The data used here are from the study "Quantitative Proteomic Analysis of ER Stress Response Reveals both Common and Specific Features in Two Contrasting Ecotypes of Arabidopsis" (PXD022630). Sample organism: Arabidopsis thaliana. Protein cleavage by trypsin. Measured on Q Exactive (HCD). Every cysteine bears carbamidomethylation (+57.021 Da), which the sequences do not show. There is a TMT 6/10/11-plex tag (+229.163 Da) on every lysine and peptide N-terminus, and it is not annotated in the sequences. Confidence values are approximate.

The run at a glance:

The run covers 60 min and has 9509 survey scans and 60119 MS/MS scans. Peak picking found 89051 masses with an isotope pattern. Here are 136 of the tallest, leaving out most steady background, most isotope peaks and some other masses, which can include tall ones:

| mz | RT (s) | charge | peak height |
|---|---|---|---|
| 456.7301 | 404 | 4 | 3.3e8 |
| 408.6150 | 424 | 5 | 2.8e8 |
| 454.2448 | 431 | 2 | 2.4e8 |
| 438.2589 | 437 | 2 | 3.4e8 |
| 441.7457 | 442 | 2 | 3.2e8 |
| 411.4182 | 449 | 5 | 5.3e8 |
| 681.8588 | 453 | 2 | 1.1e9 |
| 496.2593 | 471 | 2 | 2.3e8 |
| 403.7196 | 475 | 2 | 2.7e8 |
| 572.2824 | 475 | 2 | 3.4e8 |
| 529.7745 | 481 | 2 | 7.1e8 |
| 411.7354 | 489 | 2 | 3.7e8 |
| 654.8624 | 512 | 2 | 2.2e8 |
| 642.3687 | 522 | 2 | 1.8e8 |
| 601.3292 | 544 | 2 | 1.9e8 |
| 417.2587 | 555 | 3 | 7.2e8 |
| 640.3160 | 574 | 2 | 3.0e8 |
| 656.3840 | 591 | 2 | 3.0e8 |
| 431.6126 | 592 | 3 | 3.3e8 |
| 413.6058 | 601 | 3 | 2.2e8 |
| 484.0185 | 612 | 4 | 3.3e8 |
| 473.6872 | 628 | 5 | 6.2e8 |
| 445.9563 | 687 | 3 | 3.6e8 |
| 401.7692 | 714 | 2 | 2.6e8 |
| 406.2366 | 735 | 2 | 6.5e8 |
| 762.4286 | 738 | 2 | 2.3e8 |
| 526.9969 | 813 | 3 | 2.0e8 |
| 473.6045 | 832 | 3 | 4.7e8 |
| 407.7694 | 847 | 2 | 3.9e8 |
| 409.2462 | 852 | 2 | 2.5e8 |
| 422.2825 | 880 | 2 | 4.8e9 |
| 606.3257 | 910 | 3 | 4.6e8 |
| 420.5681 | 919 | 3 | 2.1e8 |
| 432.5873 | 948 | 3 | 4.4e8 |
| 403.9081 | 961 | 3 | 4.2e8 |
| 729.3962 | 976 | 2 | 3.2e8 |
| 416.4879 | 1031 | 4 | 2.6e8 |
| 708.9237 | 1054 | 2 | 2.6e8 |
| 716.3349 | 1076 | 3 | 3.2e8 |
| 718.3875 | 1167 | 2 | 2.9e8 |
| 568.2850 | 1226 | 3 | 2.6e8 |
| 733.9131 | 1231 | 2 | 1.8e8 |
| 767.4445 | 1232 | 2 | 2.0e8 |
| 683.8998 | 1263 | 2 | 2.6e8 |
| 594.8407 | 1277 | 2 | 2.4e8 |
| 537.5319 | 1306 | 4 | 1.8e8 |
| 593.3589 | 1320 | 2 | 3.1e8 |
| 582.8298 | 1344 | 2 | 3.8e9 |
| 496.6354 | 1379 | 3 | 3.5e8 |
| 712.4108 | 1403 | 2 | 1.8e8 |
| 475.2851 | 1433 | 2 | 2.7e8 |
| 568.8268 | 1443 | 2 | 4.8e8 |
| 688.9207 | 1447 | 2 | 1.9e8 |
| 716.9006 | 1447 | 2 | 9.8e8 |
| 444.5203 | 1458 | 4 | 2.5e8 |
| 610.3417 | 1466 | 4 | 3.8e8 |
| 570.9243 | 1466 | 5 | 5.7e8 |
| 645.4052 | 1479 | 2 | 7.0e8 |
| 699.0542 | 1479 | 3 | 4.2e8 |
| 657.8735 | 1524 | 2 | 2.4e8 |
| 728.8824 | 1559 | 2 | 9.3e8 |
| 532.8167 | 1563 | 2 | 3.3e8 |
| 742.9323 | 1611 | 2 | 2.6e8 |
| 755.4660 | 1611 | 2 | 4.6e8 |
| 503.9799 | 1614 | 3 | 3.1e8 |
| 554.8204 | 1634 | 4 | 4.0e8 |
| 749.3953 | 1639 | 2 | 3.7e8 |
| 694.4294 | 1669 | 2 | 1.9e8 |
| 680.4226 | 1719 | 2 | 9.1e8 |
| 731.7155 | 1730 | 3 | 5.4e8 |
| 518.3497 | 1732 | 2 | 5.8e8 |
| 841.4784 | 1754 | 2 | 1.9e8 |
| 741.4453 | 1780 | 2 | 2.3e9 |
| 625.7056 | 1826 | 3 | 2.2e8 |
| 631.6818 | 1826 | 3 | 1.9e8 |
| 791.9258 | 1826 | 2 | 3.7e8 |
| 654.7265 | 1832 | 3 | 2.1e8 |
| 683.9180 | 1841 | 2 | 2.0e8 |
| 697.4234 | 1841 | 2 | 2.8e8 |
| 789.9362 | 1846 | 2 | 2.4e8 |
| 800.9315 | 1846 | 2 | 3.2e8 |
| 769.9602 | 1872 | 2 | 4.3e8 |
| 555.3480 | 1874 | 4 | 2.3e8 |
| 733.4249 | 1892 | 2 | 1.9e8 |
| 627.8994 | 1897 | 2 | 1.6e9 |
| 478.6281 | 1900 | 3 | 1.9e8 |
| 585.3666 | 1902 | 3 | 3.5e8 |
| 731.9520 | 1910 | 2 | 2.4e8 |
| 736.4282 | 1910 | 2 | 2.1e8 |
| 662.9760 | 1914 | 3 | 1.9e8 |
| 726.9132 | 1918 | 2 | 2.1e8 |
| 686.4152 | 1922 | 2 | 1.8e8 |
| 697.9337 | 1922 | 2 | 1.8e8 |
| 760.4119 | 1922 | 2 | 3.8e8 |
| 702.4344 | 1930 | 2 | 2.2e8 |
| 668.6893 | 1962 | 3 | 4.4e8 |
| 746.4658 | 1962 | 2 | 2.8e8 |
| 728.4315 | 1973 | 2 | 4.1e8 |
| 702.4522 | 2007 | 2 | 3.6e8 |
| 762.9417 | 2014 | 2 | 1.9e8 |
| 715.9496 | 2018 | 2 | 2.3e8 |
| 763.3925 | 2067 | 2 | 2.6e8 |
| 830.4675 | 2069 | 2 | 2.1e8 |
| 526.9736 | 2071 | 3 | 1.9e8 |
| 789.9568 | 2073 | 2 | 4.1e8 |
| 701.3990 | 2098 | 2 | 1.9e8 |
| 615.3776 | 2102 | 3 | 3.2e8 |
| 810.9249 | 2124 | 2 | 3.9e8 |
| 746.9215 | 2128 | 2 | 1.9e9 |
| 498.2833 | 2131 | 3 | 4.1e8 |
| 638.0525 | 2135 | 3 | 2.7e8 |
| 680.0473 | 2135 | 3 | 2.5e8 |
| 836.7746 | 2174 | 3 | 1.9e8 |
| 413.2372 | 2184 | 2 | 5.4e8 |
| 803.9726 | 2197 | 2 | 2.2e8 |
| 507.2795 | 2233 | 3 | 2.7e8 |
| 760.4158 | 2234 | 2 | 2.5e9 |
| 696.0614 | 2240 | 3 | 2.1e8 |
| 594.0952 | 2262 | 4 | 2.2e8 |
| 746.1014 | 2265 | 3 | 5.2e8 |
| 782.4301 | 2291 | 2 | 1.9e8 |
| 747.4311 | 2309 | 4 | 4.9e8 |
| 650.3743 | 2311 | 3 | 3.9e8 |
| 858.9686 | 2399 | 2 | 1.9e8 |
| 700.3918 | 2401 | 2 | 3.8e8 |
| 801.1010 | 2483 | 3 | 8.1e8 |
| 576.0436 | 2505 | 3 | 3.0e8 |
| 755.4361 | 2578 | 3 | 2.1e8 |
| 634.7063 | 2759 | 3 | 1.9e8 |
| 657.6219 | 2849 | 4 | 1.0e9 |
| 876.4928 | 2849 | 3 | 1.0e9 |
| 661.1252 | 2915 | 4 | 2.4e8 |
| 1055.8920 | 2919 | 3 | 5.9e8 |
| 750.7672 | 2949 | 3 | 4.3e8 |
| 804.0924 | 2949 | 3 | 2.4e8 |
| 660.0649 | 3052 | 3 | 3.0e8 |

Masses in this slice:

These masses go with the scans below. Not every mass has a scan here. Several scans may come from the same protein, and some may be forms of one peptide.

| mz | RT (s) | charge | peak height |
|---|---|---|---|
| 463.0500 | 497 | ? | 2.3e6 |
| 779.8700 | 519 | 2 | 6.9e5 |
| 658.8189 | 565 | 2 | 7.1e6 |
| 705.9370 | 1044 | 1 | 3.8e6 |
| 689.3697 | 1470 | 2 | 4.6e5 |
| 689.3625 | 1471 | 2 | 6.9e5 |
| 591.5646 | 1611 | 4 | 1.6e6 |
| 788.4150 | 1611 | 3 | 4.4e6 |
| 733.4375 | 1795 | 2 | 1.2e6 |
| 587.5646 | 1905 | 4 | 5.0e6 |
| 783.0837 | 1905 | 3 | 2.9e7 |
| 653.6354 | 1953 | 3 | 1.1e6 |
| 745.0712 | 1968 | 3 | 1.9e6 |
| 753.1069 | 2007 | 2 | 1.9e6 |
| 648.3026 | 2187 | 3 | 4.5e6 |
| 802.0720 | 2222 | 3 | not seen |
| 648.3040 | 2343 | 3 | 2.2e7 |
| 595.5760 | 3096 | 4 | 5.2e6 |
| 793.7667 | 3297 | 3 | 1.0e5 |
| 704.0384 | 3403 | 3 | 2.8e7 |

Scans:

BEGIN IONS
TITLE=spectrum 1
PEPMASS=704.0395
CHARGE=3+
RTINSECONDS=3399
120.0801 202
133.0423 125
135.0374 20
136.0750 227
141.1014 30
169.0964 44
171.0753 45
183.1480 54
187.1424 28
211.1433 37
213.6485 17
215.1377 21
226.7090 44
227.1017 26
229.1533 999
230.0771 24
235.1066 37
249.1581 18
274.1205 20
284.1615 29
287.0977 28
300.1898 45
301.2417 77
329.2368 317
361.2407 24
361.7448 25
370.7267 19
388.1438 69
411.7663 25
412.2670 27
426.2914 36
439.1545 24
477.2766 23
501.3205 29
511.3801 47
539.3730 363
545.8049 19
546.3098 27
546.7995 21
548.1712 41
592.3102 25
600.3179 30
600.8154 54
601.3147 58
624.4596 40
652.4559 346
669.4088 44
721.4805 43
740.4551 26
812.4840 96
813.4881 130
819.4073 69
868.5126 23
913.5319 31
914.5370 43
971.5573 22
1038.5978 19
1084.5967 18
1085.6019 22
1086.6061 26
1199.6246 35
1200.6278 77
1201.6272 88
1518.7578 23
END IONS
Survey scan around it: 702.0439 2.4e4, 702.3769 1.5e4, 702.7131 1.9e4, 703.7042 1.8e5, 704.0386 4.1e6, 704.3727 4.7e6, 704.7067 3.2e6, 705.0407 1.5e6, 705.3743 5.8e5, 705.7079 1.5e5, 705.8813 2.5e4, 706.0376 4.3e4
Proposed sequence: VPIICTGNDFSTLYAPL
Probability correct: 99%
Assigned peaks:
- imm. F, 120.08
- imm. C(cam), 133.04
- imm. Y, 136.08
- internal AP-CO, 141.10
- internal AP, 169.10
- internal TL-CO, 187.14
- y2-H2O, 211.14
- internal TL, 215.14
- y2, 229.15
- internal ND, 230.08
- internal FS, 235.11
- internal IC, 274.12
- internal GND, 287.10
- y3, 300.19
- a1, 301.24
- b1, 329.24
- internal TGND, 388.14
- b2, 426.29
- a3, 511.38
- b3, 539.37
- a4, 624.46
- b4, 652.46
- b5, 812.48
- b6, 913.53
- b8, 1084.60
- b8 isotope, 1085.60
- b8 2nd isotope, 1086.61
- b9, 1199.62

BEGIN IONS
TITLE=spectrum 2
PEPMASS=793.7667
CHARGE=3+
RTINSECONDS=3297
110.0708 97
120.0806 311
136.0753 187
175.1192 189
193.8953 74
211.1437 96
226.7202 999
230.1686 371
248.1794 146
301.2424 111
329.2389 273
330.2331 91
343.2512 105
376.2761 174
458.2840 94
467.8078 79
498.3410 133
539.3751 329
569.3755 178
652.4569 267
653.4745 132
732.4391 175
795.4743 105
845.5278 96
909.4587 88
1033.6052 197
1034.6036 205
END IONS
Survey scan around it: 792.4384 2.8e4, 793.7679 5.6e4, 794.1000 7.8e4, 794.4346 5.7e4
Relative to scan 1, the neutral mass is about 269.18 Da heavier. Shared peaks include scan 1's b1, b3 and b4. Shifted by that mass: that scan's y2 to 498.34 (y4 here), y3 to 569.38 (y5 here).
Proposed sequence: VPIICTGNDFSTLYAPLIR
Probability correct: 99%
Assigned peaks:
- imm. F, 120.08
- imm. Y, 136.08
- y1, 175.12
- internal PI, 211.14
- cleaved tag, 230.17
- a1, 301.24
- b1, 329.24
- y4, 498.34
- b3, 539.38
- y5, 569.38
- b4, 652.46
- y6, 732.44
- y7, 845.53
- y9, 1033.61
- y9 isotope, 1034.60

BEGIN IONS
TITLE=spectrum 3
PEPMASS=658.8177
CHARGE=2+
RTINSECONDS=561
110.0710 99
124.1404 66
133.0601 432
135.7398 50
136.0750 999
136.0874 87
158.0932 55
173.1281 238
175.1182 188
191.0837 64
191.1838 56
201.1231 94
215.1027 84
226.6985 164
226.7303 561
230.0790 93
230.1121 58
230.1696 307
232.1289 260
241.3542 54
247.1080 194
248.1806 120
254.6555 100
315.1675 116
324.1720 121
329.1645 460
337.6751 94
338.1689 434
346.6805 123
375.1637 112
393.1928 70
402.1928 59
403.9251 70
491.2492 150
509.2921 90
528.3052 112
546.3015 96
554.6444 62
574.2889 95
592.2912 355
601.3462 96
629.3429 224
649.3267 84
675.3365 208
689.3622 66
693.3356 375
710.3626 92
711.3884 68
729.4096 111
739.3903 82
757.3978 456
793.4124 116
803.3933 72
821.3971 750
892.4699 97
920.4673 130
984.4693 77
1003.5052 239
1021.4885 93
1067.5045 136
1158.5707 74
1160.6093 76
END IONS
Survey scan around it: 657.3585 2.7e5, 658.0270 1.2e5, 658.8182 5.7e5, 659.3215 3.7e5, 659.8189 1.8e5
Proposed sequence: M(+15.99)GGTTQYTVN
Probability correct: 99%
Assigned peaks:
- y1, 133.06
- imm. Y, 136.08
- y2-NH3, 215.10
- cleaved tag, 230.17
- y2, 232.13
- y3-H2O, 315.17
- b3, 491.25
- b4-H2O, 574.29
- b4, 592.29
- b5-CH4SO, 629.34
- b5-H2O, 675.34
- b5, 693.34
- b6-CH4SO, 757.40
- a6, 793.41
- b6-H2O, 803.39
- b6, 821.40
- b7-CH4SO, 920.47
- b7, 984.47
- b8-H2O, 1067.50

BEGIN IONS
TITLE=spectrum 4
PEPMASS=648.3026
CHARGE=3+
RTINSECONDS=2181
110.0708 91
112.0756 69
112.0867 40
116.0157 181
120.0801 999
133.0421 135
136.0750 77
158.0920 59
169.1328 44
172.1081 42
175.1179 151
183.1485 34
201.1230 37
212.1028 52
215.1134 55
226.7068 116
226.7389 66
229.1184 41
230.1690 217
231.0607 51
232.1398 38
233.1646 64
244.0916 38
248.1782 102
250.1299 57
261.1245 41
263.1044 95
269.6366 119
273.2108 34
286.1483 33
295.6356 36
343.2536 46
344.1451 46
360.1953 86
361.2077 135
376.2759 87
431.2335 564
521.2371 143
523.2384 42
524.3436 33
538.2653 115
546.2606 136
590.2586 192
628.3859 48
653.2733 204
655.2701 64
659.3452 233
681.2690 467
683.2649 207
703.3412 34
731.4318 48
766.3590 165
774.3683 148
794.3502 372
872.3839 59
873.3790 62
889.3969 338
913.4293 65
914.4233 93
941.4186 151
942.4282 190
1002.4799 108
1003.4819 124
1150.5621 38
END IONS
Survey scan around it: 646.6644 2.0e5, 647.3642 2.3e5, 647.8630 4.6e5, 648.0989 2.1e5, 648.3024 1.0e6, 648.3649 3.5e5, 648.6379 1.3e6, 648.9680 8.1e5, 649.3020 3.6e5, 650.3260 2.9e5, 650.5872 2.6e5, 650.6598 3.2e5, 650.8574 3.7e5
Proposed sequence: MCCLFIN(+0.98)DLDAGAGR
Probability correct: 99%
Assigned peaks:
- imm. R-NH3, 112.09
- imm. F, 120.08
- imm. C(cam), 133.04
- y1-NH3, 158.09
- y1, 175.12
- internal IN(+0.98)-CO, 201.12
- y2-NH3, 215.11
- internal IN(+0.98), 229.12
- cleaved tag, 230.17
- internal N(+0.98)D, 231.06
- y2, 232.14
- internal DAG, 244.09
- y3-NH3, 286.15
- internal IN(+0.98)D, 344.15
- y4, 360.20
- b1, 361.21
- y5, 431.23
- b2, 521.24
- y6, 546.26
- a3, 653.27
- y7, 659.35
- b3, 681.27
- a4, 766.36
- y8, 774.37
- b4, 794.35
- y9, 889.40
- a5, 913.43
- b5, 941.42
- y10, 1002.48
- y10 isotope, 1003.48

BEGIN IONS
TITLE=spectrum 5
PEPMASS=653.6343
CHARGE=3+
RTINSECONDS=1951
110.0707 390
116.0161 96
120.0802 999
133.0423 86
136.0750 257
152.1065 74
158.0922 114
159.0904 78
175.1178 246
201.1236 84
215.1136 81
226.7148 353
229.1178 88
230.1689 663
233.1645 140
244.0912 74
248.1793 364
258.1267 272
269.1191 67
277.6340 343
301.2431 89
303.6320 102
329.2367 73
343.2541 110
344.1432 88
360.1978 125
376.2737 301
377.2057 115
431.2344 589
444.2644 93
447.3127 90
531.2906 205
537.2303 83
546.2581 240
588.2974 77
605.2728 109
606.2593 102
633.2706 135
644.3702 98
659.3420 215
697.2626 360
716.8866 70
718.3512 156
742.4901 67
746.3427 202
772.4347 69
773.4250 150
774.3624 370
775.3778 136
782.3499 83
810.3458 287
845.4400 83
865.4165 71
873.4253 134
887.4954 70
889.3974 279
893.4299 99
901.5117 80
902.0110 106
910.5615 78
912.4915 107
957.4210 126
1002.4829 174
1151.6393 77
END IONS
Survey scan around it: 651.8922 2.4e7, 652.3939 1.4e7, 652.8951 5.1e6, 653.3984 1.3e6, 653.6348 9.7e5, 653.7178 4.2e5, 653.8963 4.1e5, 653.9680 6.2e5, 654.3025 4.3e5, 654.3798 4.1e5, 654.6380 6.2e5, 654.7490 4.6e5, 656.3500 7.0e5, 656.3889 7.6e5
Compared with scan 4, the neutral mass is about 16.00 Da heavier. The peaks in common include that scan's y1, y4, y5, y6, y7, y8, y9 and y10. Shifted by that mass: scan 4's b1 to 377.21, b2 to 537.23, b3 to 697.26, b4 to 810.35, b5 to 957.42.
Proposed sequence: M(+15.99)CCLFIN(+0.98)DLDAGAGR
Probability correct: 99%
Assigned peaks:
- imm. F, 120.08
- imm. C(cam), 133.04
- y1-NH3, 158.09
- y1, 175.12
- y2-NH3, 215.11
- cleaved tag, 230.17
- internal DAG, 244.09
- internal IN(+0.98)D, 344.14
- y4, 360.20
- b1, 377.21
- y5, 431.23
- b2, 537.23
- y6, 546.26
- b3-CH4SO, 633.27
- y7, 659.34
- b3, 697.26
- b4-CH4SO, 746.34
- y8, 774.36
- y8 isotope, 775.38
- a4, 782.35
- b4, 810.35
- y9, 889.40
- b5, 957.42
- y10, 1002.48

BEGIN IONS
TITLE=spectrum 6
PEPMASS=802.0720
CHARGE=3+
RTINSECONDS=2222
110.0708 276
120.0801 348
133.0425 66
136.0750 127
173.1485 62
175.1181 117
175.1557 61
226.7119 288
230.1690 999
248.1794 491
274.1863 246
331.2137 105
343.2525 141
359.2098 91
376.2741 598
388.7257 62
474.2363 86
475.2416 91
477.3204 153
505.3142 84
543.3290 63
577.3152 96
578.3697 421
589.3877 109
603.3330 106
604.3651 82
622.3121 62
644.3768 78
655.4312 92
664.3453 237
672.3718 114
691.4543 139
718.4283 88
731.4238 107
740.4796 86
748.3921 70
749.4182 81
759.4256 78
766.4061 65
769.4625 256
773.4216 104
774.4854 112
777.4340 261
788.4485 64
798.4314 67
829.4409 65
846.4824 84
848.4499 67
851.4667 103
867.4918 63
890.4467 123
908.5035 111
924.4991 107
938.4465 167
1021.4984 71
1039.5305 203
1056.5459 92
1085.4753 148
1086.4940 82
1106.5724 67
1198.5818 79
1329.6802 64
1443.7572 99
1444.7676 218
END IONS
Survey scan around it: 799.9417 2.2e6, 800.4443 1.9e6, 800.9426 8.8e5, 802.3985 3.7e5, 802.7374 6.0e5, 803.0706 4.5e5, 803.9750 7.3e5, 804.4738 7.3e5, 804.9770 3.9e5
Proposed sequence: LMEYGN(+0.98)M(+15.99)LVMEQENVK at M+1
Probability correct: 90%
Assigned peaks:
- imm. Y, 136.08
- cleaved tag, 230.17
- b1, 343.25
- y1, 376.27
- y3, 589.39
- b3, 603.33
- y4, 718.43
- b4-H2O, 748.39
- b4, 766.41
- y5-NH3, 829.44
- y5, 846.48
- b6, 938.45
- b7, 1085.48
- b7 isotope, 1086.49
- y7, 1106.57
- b8, 1198.58

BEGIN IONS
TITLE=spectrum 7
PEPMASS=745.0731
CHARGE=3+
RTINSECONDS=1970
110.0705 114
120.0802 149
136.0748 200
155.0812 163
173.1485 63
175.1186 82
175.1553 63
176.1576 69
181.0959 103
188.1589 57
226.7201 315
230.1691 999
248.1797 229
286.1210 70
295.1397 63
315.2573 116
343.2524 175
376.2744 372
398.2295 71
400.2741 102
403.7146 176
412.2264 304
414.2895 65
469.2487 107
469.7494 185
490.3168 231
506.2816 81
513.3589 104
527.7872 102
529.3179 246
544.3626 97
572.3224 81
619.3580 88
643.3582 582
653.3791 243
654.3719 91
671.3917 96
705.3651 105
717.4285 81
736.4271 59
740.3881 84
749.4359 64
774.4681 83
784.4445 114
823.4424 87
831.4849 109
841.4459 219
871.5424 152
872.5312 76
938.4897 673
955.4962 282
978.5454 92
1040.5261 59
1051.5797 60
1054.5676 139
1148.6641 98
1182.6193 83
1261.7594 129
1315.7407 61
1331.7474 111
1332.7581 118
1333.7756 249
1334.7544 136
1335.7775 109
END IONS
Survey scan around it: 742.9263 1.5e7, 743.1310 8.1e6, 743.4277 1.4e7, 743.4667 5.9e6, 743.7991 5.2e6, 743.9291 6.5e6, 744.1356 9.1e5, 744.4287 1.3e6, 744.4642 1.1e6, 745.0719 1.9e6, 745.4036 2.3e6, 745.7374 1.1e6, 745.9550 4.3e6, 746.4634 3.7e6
Proposed sequence: IADNPTNVQLPGMYNK
Probability correct: 99%
Assigned peaks:
- imm. Y, 136.07
- internal PG, 155.08
- cleaved tag, 230.17
- internal PGM, 286.12
- a1, 315.26
- b1, 343.25
- y1, 376.27
- b2, 414.29
- y6++, 469.75
- y2, 490.32
- b3, 529.32
- b4, 643.36
- y3, 653.38
- y3 isotope, 654.37
- b6-H2O, 823.44
- b6, 841.45
- y6, 938.49
- b7, 955.50
- y7, 1051.58
- b8, 1054.57
- b9, 1182.62

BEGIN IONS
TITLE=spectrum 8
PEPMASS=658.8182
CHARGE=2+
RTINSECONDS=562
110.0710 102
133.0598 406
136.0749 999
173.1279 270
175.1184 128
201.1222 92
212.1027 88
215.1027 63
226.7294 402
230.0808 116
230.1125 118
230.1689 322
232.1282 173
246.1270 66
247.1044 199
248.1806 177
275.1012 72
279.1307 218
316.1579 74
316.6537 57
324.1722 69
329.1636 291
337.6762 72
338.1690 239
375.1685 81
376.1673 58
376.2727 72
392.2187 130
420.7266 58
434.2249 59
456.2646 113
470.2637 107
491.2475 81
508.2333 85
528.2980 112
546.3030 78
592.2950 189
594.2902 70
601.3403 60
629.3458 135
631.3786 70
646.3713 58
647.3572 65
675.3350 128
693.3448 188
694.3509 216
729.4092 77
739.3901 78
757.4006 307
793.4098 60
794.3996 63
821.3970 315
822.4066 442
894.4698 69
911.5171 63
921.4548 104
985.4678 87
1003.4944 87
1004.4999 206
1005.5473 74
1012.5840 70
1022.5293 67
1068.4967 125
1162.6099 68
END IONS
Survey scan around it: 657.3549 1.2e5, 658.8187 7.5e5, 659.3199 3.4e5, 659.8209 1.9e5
Same precursor as scan 3 and at about the same time. Shared peaks include that scan's b3, b4, b5, b6, y1 and y2.
Proposed sequence: M(+15.99)GGTTQYTVN
Probability correct: 99%
Assigned peaks:
- y1, 133.06
- imm. Y, 136.07
- y2-NH3, 215.10
- cleaved tag, 230.17
- y2, 232.13
- b2, 434.22
- b3, 491.25
- b4-CH4SO, 528.30
- b4, 592.30
- b5-CH4SO, 629.35
- b5-H2O, 675.34
- b5, 693.34
- b6-CH4SO, 757.40
- a6, 793.41
- b6, 821.40
- b8-NH3, 1068.50

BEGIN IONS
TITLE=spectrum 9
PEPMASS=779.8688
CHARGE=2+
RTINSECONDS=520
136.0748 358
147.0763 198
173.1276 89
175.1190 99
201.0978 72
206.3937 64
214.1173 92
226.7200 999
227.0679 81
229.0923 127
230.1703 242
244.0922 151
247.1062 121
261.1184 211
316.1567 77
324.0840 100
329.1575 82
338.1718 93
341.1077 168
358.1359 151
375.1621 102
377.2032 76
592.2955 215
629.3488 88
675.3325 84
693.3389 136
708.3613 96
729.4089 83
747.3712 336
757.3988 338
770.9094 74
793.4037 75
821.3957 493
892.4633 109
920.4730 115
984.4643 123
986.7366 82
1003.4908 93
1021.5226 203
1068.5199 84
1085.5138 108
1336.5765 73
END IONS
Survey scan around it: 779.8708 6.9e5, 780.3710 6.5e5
Relative to scan 8, the neutral mass is about 242.10 Da heavier. Shared peaks include scan 8's b4, b5 and b6. Shifted by that mass: scan 8's y1 to 375.16 (y3 here).
Proposed sequence: M(+15.99)GGTTQYTVNNQ
Probability correct: 99%
Assigned peaks:
- imm. Y, 136.07
- y1, 147.08
- cleaved tag, 230.17
- y2-NH3, 244.09
- y2, 261.12
- y3-NH3, 358.14
- y3, 375.16
- b1, 377.20
- b4, 592.30
- b5-CH4SO, 629.35
- b5-H2O, 675.33
- b5, 693.34
- b6-CH4SO, 757.40
- a6, 793.40
- b6, 821.40
- b7-CH4SO, 920.47
- b7, 984.46
- b8-CH4SO, 1021.52
- b8, 1085.51

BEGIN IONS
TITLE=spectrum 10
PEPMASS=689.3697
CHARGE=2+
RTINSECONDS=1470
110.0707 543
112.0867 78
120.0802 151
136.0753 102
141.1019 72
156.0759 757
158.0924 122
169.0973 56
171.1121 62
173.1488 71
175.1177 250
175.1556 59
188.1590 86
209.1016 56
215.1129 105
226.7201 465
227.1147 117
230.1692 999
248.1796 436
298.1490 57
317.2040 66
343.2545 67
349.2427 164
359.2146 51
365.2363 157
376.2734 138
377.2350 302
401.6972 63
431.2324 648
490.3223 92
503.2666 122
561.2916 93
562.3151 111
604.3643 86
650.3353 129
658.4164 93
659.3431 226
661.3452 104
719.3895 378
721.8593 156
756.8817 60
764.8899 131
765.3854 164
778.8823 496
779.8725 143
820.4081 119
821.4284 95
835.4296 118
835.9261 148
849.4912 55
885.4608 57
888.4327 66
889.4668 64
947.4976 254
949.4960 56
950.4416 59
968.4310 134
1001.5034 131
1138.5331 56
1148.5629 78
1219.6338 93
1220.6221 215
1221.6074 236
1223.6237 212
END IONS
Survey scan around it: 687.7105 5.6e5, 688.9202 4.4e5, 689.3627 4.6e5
Relative to scan 4, the neutral mass is about 565.16 Da lighter. The peaks in common include scan 4's y1, y5 and y7.
Proposed sequence: FINDLDAGAGR
Probability correct: 99%
Assigned peaks:
- imm. R-NH3, 112.09
- imm. F, 120.08
- y1-NH3, 158.09
- y1, 175.12
- y2-NH3, 215.11
- cleaved tag, 230.17
- a1, 349.24
- b1, 377.24
- y5, 431.23
- b2, 490.32
- b3, 604.36
- y7, 659.34
- b4, 719.39
- b6, 947.50
- y10, 1001.50

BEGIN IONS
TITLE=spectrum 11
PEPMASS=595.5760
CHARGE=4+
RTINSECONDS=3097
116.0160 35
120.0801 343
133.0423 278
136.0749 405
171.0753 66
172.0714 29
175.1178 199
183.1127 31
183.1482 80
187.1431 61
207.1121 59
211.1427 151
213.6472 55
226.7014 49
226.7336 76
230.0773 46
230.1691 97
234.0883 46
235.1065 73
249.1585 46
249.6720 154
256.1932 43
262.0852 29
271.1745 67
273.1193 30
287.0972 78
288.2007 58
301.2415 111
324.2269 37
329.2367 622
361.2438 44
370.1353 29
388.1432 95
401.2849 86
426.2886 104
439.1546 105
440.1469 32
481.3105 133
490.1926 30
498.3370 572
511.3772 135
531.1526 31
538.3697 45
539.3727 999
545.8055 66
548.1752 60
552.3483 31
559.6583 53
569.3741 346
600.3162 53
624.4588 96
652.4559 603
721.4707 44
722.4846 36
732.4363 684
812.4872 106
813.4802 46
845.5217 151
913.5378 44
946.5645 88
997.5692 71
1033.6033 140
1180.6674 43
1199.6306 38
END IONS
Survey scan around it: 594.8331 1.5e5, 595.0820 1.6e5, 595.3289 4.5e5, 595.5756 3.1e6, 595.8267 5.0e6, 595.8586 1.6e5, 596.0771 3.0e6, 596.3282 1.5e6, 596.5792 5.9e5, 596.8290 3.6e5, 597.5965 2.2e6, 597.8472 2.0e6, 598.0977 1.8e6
Same neutral mass as scan 2, at another charge, but 3 min earlier. Shared peaks include that scan's b3, b4, y1, y4, y5, y6, y7 and y9.
Proposed sequence: VPIICTGNDFSTLYAPLIR
Probability correct: 99%
Assigned peaks:
- imm. F, 120.08
- imm. C(cam), 133.04
- imm. Y, 136.07
- internal GN, 172.07
- y1, 175.12
- internal PI-CO, 183.15
- internal FS-CO, 207.11
- internal PI, 211.14
- internal ND, 230.08
- cleaved tag, 230.17
- internal CT-CO, 234.09
- internal FS, 235.11
- y4++, 249.67
- internal CT, 262.09
- y2-NH3, 271.17
- internal TGN, 273.12
- internal GND, 287.10
- y2, 288.20
- a1, 301.24
- internal PII, 324.23
- b1, 329.24
- internal TGND, 388.14
- y3, 401.28
- b2, 426.29
- y4-NH3, 481.31
- y4, 498.34
- a3, 511.38
- b3, 539.37
- y5-NH3, 552.35
- y5, 569.37
- a4, 624.46
- b4, 652.46
- y6, 732.44
- b5, 812.49
- b5 isotope, 813.48
- y7, 845.52
- b6, 913.54
- y8, 946.56
- y9, 1033.60
- y10, 1180.67
- b9, 1199.63

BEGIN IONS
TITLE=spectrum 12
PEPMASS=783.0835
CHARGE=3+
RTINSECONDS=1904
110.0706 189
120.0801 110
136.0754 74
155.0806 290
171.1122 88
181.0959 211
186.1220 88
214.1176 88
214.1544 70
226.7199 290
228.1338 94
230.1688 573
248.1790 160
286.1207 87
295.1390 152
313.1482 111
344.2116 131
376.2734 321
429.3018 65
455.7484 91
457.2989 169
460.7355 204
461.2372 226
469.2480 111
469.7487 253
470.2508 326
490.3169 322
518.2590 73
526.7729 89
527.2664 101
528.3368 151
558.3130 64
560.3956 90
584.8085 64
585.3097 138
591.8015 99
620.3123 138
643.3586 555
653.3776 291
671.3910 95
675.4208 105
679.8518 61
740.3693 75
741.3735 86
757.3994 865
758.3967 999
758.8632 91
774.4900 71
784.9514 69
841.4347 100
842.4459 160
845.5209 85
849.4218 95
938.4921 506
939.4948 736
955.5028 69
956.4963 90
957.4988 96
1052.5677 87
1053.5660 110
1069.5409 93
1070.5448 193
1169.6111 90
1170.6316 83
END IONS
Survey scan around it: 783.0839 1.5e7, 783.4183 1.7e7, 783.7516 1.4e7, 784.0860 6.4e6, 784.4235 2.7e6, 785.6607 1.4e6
Relative to scan 7, the neutral mass is about 114.03 Da heavier. Recurring here: that scan's y1, y2, y3, y6 and y6++. Shifted by that mass: that scan's b3 to 643.36 (b4 here), b4 to 757.40 (b5 here), b7 to 1069.54 (b8 here).
Proposed sequence: NIADNPTNVQLPGMYNK
Probability correct: 99%
Assigned peaks:
- imm. Y, 136.08
- cleaved tag, 230.17
- internal PGM, 286.12
- internal NPT-H2O, 295.14
- internal NPT, 313.15
- b1, 344.21
- y1, 376.27
- a2, 429.30
- b2, 457.30
- y6-NH3++, 461.24
- y6++, 469.75
- y2, 490.32
- b3, 528.34
- b4, 643.36
- y3, 653.38
- b5-NH3, 740.37
- b5, 757.40
- y5, 841.43
- y6, 938.49
- b7, 955.50
- b8, 1069.54

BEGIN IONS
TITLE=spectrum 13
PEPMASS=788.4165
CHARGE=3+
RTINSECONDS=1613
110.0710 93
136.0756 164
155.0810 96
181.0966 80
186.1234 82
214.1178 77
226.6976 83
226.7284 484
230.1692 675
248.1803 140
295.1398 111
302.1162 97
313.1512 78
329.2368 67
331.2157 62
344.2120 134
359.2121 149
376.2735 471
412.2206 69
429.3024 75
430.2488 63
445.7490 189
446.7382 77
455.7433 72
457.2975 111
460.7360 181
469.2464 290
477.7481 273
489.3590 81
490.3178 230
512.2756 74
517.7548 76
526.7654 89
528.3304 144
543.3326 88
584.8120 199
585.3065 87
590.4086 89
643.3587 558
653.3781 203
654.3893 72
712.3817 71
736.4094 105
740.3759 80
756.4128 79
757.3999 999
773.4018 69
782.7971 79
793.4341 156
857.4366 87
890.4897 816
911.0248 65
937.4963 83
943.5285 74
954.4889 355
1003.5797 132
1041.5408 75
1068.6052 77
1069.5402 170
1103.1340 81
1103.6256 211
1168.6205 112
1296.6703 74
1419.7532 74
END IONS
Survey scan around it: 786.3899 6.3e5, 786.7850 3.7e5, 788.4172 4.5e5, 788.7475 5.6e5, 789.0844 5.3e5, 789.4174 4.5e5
Against scan 12, the neutral mass is about 16.00 Da heavier. Shared peaks include scan 12's b2, b3, b4, b5, b8, y1, y2 and y3. Shifted by that mass, divided by the ion's charge: that scan's y5 to 857.44, y6 to 954.49, y6++ to 477.75.
Proposed sequence: NIADNPTNVQLPGM(+15.99)YNK
Probability correct: 99%
Assigned peaks:
- imm. Y, 136.08
- internal PG, 155.08
- internal NV-CO, 186.12
- internal NV, 214.12
- cleaved tag, 230.17
- internal NPT-H2O, 295.14
- internal PGM(+15.99), 302.12
- internal NPT, 313.15
- b1, 344.21
- y1, 376.27
- internal PTNV, 412.22
- a2, 429.30
- y6-CH4SO++, 445.75
- b2, 457.30
- y6++, 477.75
- y2, 490.32
- b3, 528.33
- b4, 643.36
- y3, 653.38
- y3 isotope, 654.39
- y4-CH4SO, 736.41
- b5-NH3, 740.38
- b5, 757.40
- y5-CH4SO, 793.43
- y5, 857.44
- y6-CH4SO, 890.49
- b7-H2O, 937.50
- y6, 954.49
- y7-CH4SO, 1003.58
- a8, 1041.54
- b8, 1069.54
- b9, 1168.62
- b10, 1296.67

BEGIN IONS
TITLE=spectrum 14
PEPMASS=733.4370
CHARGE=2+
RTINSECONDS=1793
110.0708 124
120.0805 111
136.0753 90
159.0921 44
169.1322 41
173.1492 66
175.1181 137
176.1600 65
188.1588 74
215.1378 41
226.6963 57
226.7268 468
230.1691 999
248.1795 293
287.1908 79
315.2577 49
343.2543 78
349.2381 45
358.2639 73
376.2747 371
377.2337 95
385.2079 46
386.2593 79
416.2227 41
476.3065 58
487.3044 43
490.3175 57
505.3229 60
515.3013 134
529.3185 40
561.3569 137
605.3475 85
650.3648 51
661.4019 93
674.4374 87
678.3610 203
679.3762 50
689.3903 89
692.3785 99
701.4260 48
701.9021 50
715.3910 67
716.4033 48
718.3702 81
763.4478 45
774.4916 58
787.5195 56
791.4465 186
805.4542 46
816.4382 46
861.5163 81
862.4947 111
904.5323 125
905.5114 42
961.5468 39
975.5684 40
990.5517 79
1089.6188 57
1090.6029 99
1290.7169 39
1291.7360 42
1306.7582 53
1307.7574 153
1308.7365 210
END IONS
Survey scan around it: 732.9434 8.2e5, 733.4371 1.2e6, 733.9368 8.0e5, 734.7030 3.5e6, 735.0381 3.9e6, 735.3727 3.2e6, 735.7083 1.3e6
Proposed sequence: FVESLGVEK
Probability correct: 99%
Assigned peaks:
- imm. F, 120.08
- cleaved tag, 230.17
- a1, 349.24
- y1-H2O, 358.26
- y1, 376.27
- b1, 377.23
- b2, 476.31
- y2-H2O, 487.30
- y2, 505.32
- b3, 605.35
- y4, 661.40
- b4, 692.38
- y5, 774.49
- b5, 805.45
- y6, 861.52
- b6, 862.49
- b7, 961.55
- y7, 990.55
- y8, 1089.62
- b8, 1090.60
Probably mixed in: GVEYLIANK (2+, m/z 732.94): b2 386.26, y2 490.32, b3 515.30, y3 561.36, y4 674.44, b4 678.36, y5 787.52, b5 791.45, b6 904.53, b7 975.57

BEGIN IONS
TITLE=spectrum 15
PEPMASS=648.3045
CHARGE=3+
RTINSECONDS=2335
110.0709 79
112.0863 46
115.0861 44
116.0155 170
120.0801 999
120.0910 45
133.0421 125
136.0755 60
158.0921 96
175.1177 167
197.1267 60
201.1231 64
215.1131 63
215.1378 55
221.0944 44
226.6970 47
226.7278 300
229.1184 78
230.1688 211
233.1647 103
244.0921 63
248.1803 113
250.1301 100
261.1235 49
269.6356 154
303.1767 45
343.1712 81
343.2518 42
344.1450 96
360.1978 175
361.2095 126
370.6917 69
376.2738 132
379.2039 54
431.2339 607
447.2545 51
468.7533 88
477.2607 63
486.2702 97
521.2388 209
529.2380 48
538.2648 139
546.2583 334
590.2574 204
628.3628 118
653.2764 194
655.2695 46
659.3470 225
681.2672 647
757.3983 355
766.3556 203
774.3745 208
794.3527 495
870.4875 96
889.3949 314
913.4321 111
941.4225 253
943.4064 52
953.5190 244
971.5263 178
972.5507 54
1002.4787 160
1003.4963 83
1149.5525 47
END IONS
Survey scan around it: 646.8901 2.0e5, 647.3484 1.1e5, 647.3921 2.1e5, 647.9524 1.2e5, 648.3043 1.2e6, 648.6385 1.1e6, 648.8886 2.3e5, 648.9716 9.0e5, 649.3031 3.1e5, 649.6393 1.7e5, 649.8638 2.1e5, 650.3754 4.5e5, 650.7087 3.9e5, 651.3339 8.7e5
Same precursor as scan 4, but 3 min later. Shared peaks include that scan's y1, y4, y5, y6, y7, y8, y9 and y10.
Proposed sequence: MCCLFIN(+0.98)DLDAGAGR
Probability correct: 99%
Assigned peaks:
- imm. R-NH3, 112.09
- imm. F, 120.08
- imm. C(cam), 133.04
- y1-NH3, 158.09
- y1, 175.12
- internal IN(+0.98)-CO, 201.12
- y2-NH3, 215.11
- internal IN(+0.98), 229.12
- cleaved tag, 230.17
- internal DAG, 244.09
- y3, 303.18
- y4-NH3, 343.17
- internal IN(+0.98)D, 344.15
- y4, 360.20
- b1, 361.21
- y5, 431.23
- b2, 521.24
- y6-NH3, 529.24
- y6, 546.26
- a3, 653.28
- y7, 659.35
- b3, 681.27
- a4, 766.36
- y8, 774.37
- b4, 794.35
- y9, 889.39
- a5, 913.43
- b5, 941.42
- y10, 1002.48
- y10 isotope, 1003.50
- y11, 1149.55

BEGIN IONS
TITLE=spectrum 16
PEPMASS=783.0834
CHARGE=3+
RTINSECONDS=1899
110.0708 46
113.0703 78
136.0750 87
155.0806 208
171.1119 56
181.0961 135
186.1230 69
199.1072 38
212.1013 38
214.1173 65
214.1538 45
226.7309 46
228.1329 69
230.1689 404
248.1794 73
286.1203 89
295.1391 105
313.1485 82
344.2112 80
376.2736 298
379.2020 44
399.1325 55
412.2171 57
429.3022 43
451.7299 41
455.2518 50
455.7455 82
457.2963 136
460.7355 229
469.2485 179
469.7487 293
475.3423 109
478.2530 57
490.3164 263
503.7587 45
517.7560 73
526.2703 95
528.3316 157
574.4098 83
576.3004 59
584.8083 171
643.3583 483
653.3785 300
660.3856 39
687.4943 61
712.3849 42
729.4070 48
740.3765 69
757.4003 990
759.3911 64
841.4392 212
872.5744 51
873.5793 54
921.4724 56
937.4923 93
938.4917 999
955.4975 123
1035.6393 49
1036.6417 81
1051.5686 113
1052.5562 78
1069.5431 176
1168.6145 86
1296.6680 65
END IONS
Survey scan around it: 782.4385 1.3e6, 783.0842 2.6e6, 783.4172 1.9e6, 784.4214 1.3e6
The same precursor as scan 12 and at about the same time. The peaks in common include that scan's b7, b8, y1, y2, y3, y5, y6 and y6++.
Proposed sequence: NIADNPTNVQLPGMYNK
Probability correct: 99%
Assigned peaks:
- imm. Y, 136.08
- internal PG, 155.08
- internal PT-CO, 171.11
- internal PT-H2O, 181.10
- internal NV-CO, 186.12
- internal PT, 199.11
- internal NP, 212.10
- internal NV, 214.12
- internal VQ, 228.13
- cleaved tag, 230.17
- internal PGM, 286.12
- internal NPT-H2O, 295.14
- internal NPT, 313.15
- b1, 344.21
- y1, 376.27
- internal PTNV, 412.22
- a2, 429.30
- internal NVQL, 455.25
- b2, 457.30
- y6++, 469.75
- y2, 490.32
- b3, 528.33
- b4, 643.36
- y3, 653.38
- a5, 729.41
- b5-NH3, 740.38
- b5, 757.40
- y5, 841.44
- y6-NH3, 921.47
- b7-H2O, 937.49
- y6, 938.49
- b7, 955.50
- y7, 1051.57
- y7 isotope, 1052.56
- b8, 1069.54
- b9, 1168.61
- b10, 1296.67

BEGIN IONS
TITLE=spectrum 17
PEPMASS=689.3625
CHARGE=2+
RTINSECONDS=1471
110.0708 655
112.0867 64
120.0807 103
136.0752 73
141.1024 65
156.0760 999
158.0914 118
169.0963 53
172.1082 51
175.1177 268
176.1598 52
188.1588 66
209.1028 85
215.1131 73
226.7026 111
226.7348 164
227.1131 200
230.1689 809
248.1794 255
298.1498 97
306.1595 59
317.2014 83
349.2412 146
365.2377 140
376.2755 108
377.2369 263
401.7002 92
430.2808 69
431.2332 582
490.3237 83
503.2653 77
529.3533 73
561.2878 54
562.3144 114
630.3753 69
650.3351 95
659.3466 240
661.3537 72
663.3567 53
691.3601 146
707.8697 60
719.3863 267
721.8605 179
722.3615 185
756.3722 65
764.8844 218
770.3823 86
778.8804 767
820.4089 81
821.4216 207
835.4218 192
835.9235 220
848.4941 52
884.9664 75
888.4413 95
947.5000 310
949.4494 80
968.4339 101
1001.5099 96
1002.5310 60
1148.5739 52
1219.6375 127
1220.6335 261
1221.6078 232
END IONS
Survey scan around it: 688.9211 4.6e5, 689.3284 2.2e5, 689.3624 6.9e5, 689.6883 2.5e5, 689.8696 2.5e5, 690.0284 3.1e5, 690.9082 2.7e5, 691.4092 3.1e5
The same precursor as scan 10 and at about the same time. Shared peaks include that scan's b1, b2, b4, b6, y1, y5, y7 and y10.
Proposed sequence: FINDLDAGAGR
Probability correct: 90%
Assigned peaks:
- imm. R-NH3, 112.09
- imm. F, 120.08
- y1-NH3, 158.09
- y1, 175.12
- y2-NH3, 215.11
- cleaved tag, 230.17
- a1, 349.24
- b1, 377.24
- y5, 431.23
- b2, 490.32
- y7, 659.35
- b4, 719.39
- y8-H2O, 756.37
- b6, 947.50
- y10, 1001.51

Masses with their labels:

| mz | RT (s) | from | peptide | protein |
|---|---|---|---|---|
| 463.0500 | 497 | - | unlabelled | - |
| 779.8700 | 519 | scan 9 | M(+15.99)GGTTQYTVNNQ | RCA |
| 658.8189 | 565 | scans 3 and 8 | M(+15.99)GGTTQYTVN | RCA |
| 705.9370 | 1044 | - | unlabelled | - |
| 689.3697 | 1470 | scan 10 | FINDLDAGAGR | RCA |
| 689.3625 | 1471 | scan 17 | FINDLDAGAGR | RCA |
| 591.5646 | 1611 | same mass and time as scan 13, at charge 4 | NIADNPTNVQLPGM(+15.99)YNK | RCA |
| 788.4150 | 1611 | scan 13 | NIADNPTNVQLPGM(+15.99)YNK | RCA |
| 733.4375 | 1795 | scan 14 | FVESLGVEK | RCA |
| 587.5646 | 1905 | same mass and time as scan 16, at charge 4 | NIADNPTNVQLPGMYNK | RCA |
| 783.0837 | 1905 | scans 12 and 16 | NIADNPTNVQLPGMYNK | RCA |
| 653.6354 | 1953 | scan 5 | M(+15.99)CCLFIN(+0.98)DLDAGAGR | RCA |
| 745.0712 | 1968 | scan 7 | IADNPTNVQLPGMYNK | RCA |
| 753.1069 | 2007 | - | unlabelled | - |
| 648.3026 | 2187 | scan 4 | MCCLFIN(+0.98)DLDAGAGR | RCA |
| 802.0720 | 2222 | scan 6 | LMEYGN(+0.98)M(+15.99)LVMEQENVK at M+1 | RCA |
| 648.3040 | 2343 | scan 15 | MCCLFIN(+0.98)DLDAGAGR | RCA |
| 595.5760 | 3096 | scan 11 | VPIICTGNDFSTLYAPLIR | RCA |
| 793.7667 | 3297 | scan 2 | VPIICTGNDFSTLYAPLIR | RCA |
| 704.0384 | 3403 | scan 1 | VPIICTGNDFSTLYAPL | RCA |

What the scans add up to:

- Scans 1, 2, 3, 4, 5, 6, 7, 8, 9, 10, 11, 12, 13, 14, 15, 16 and 17: 10 peptides of Ribulose bisphosphate carboxylase/oxygenase activase, chloroplastic (RCA, P10896). These scans cover residues 222-248, 256-272, 278-296, 360-368 and 393-408 of its 474 residues.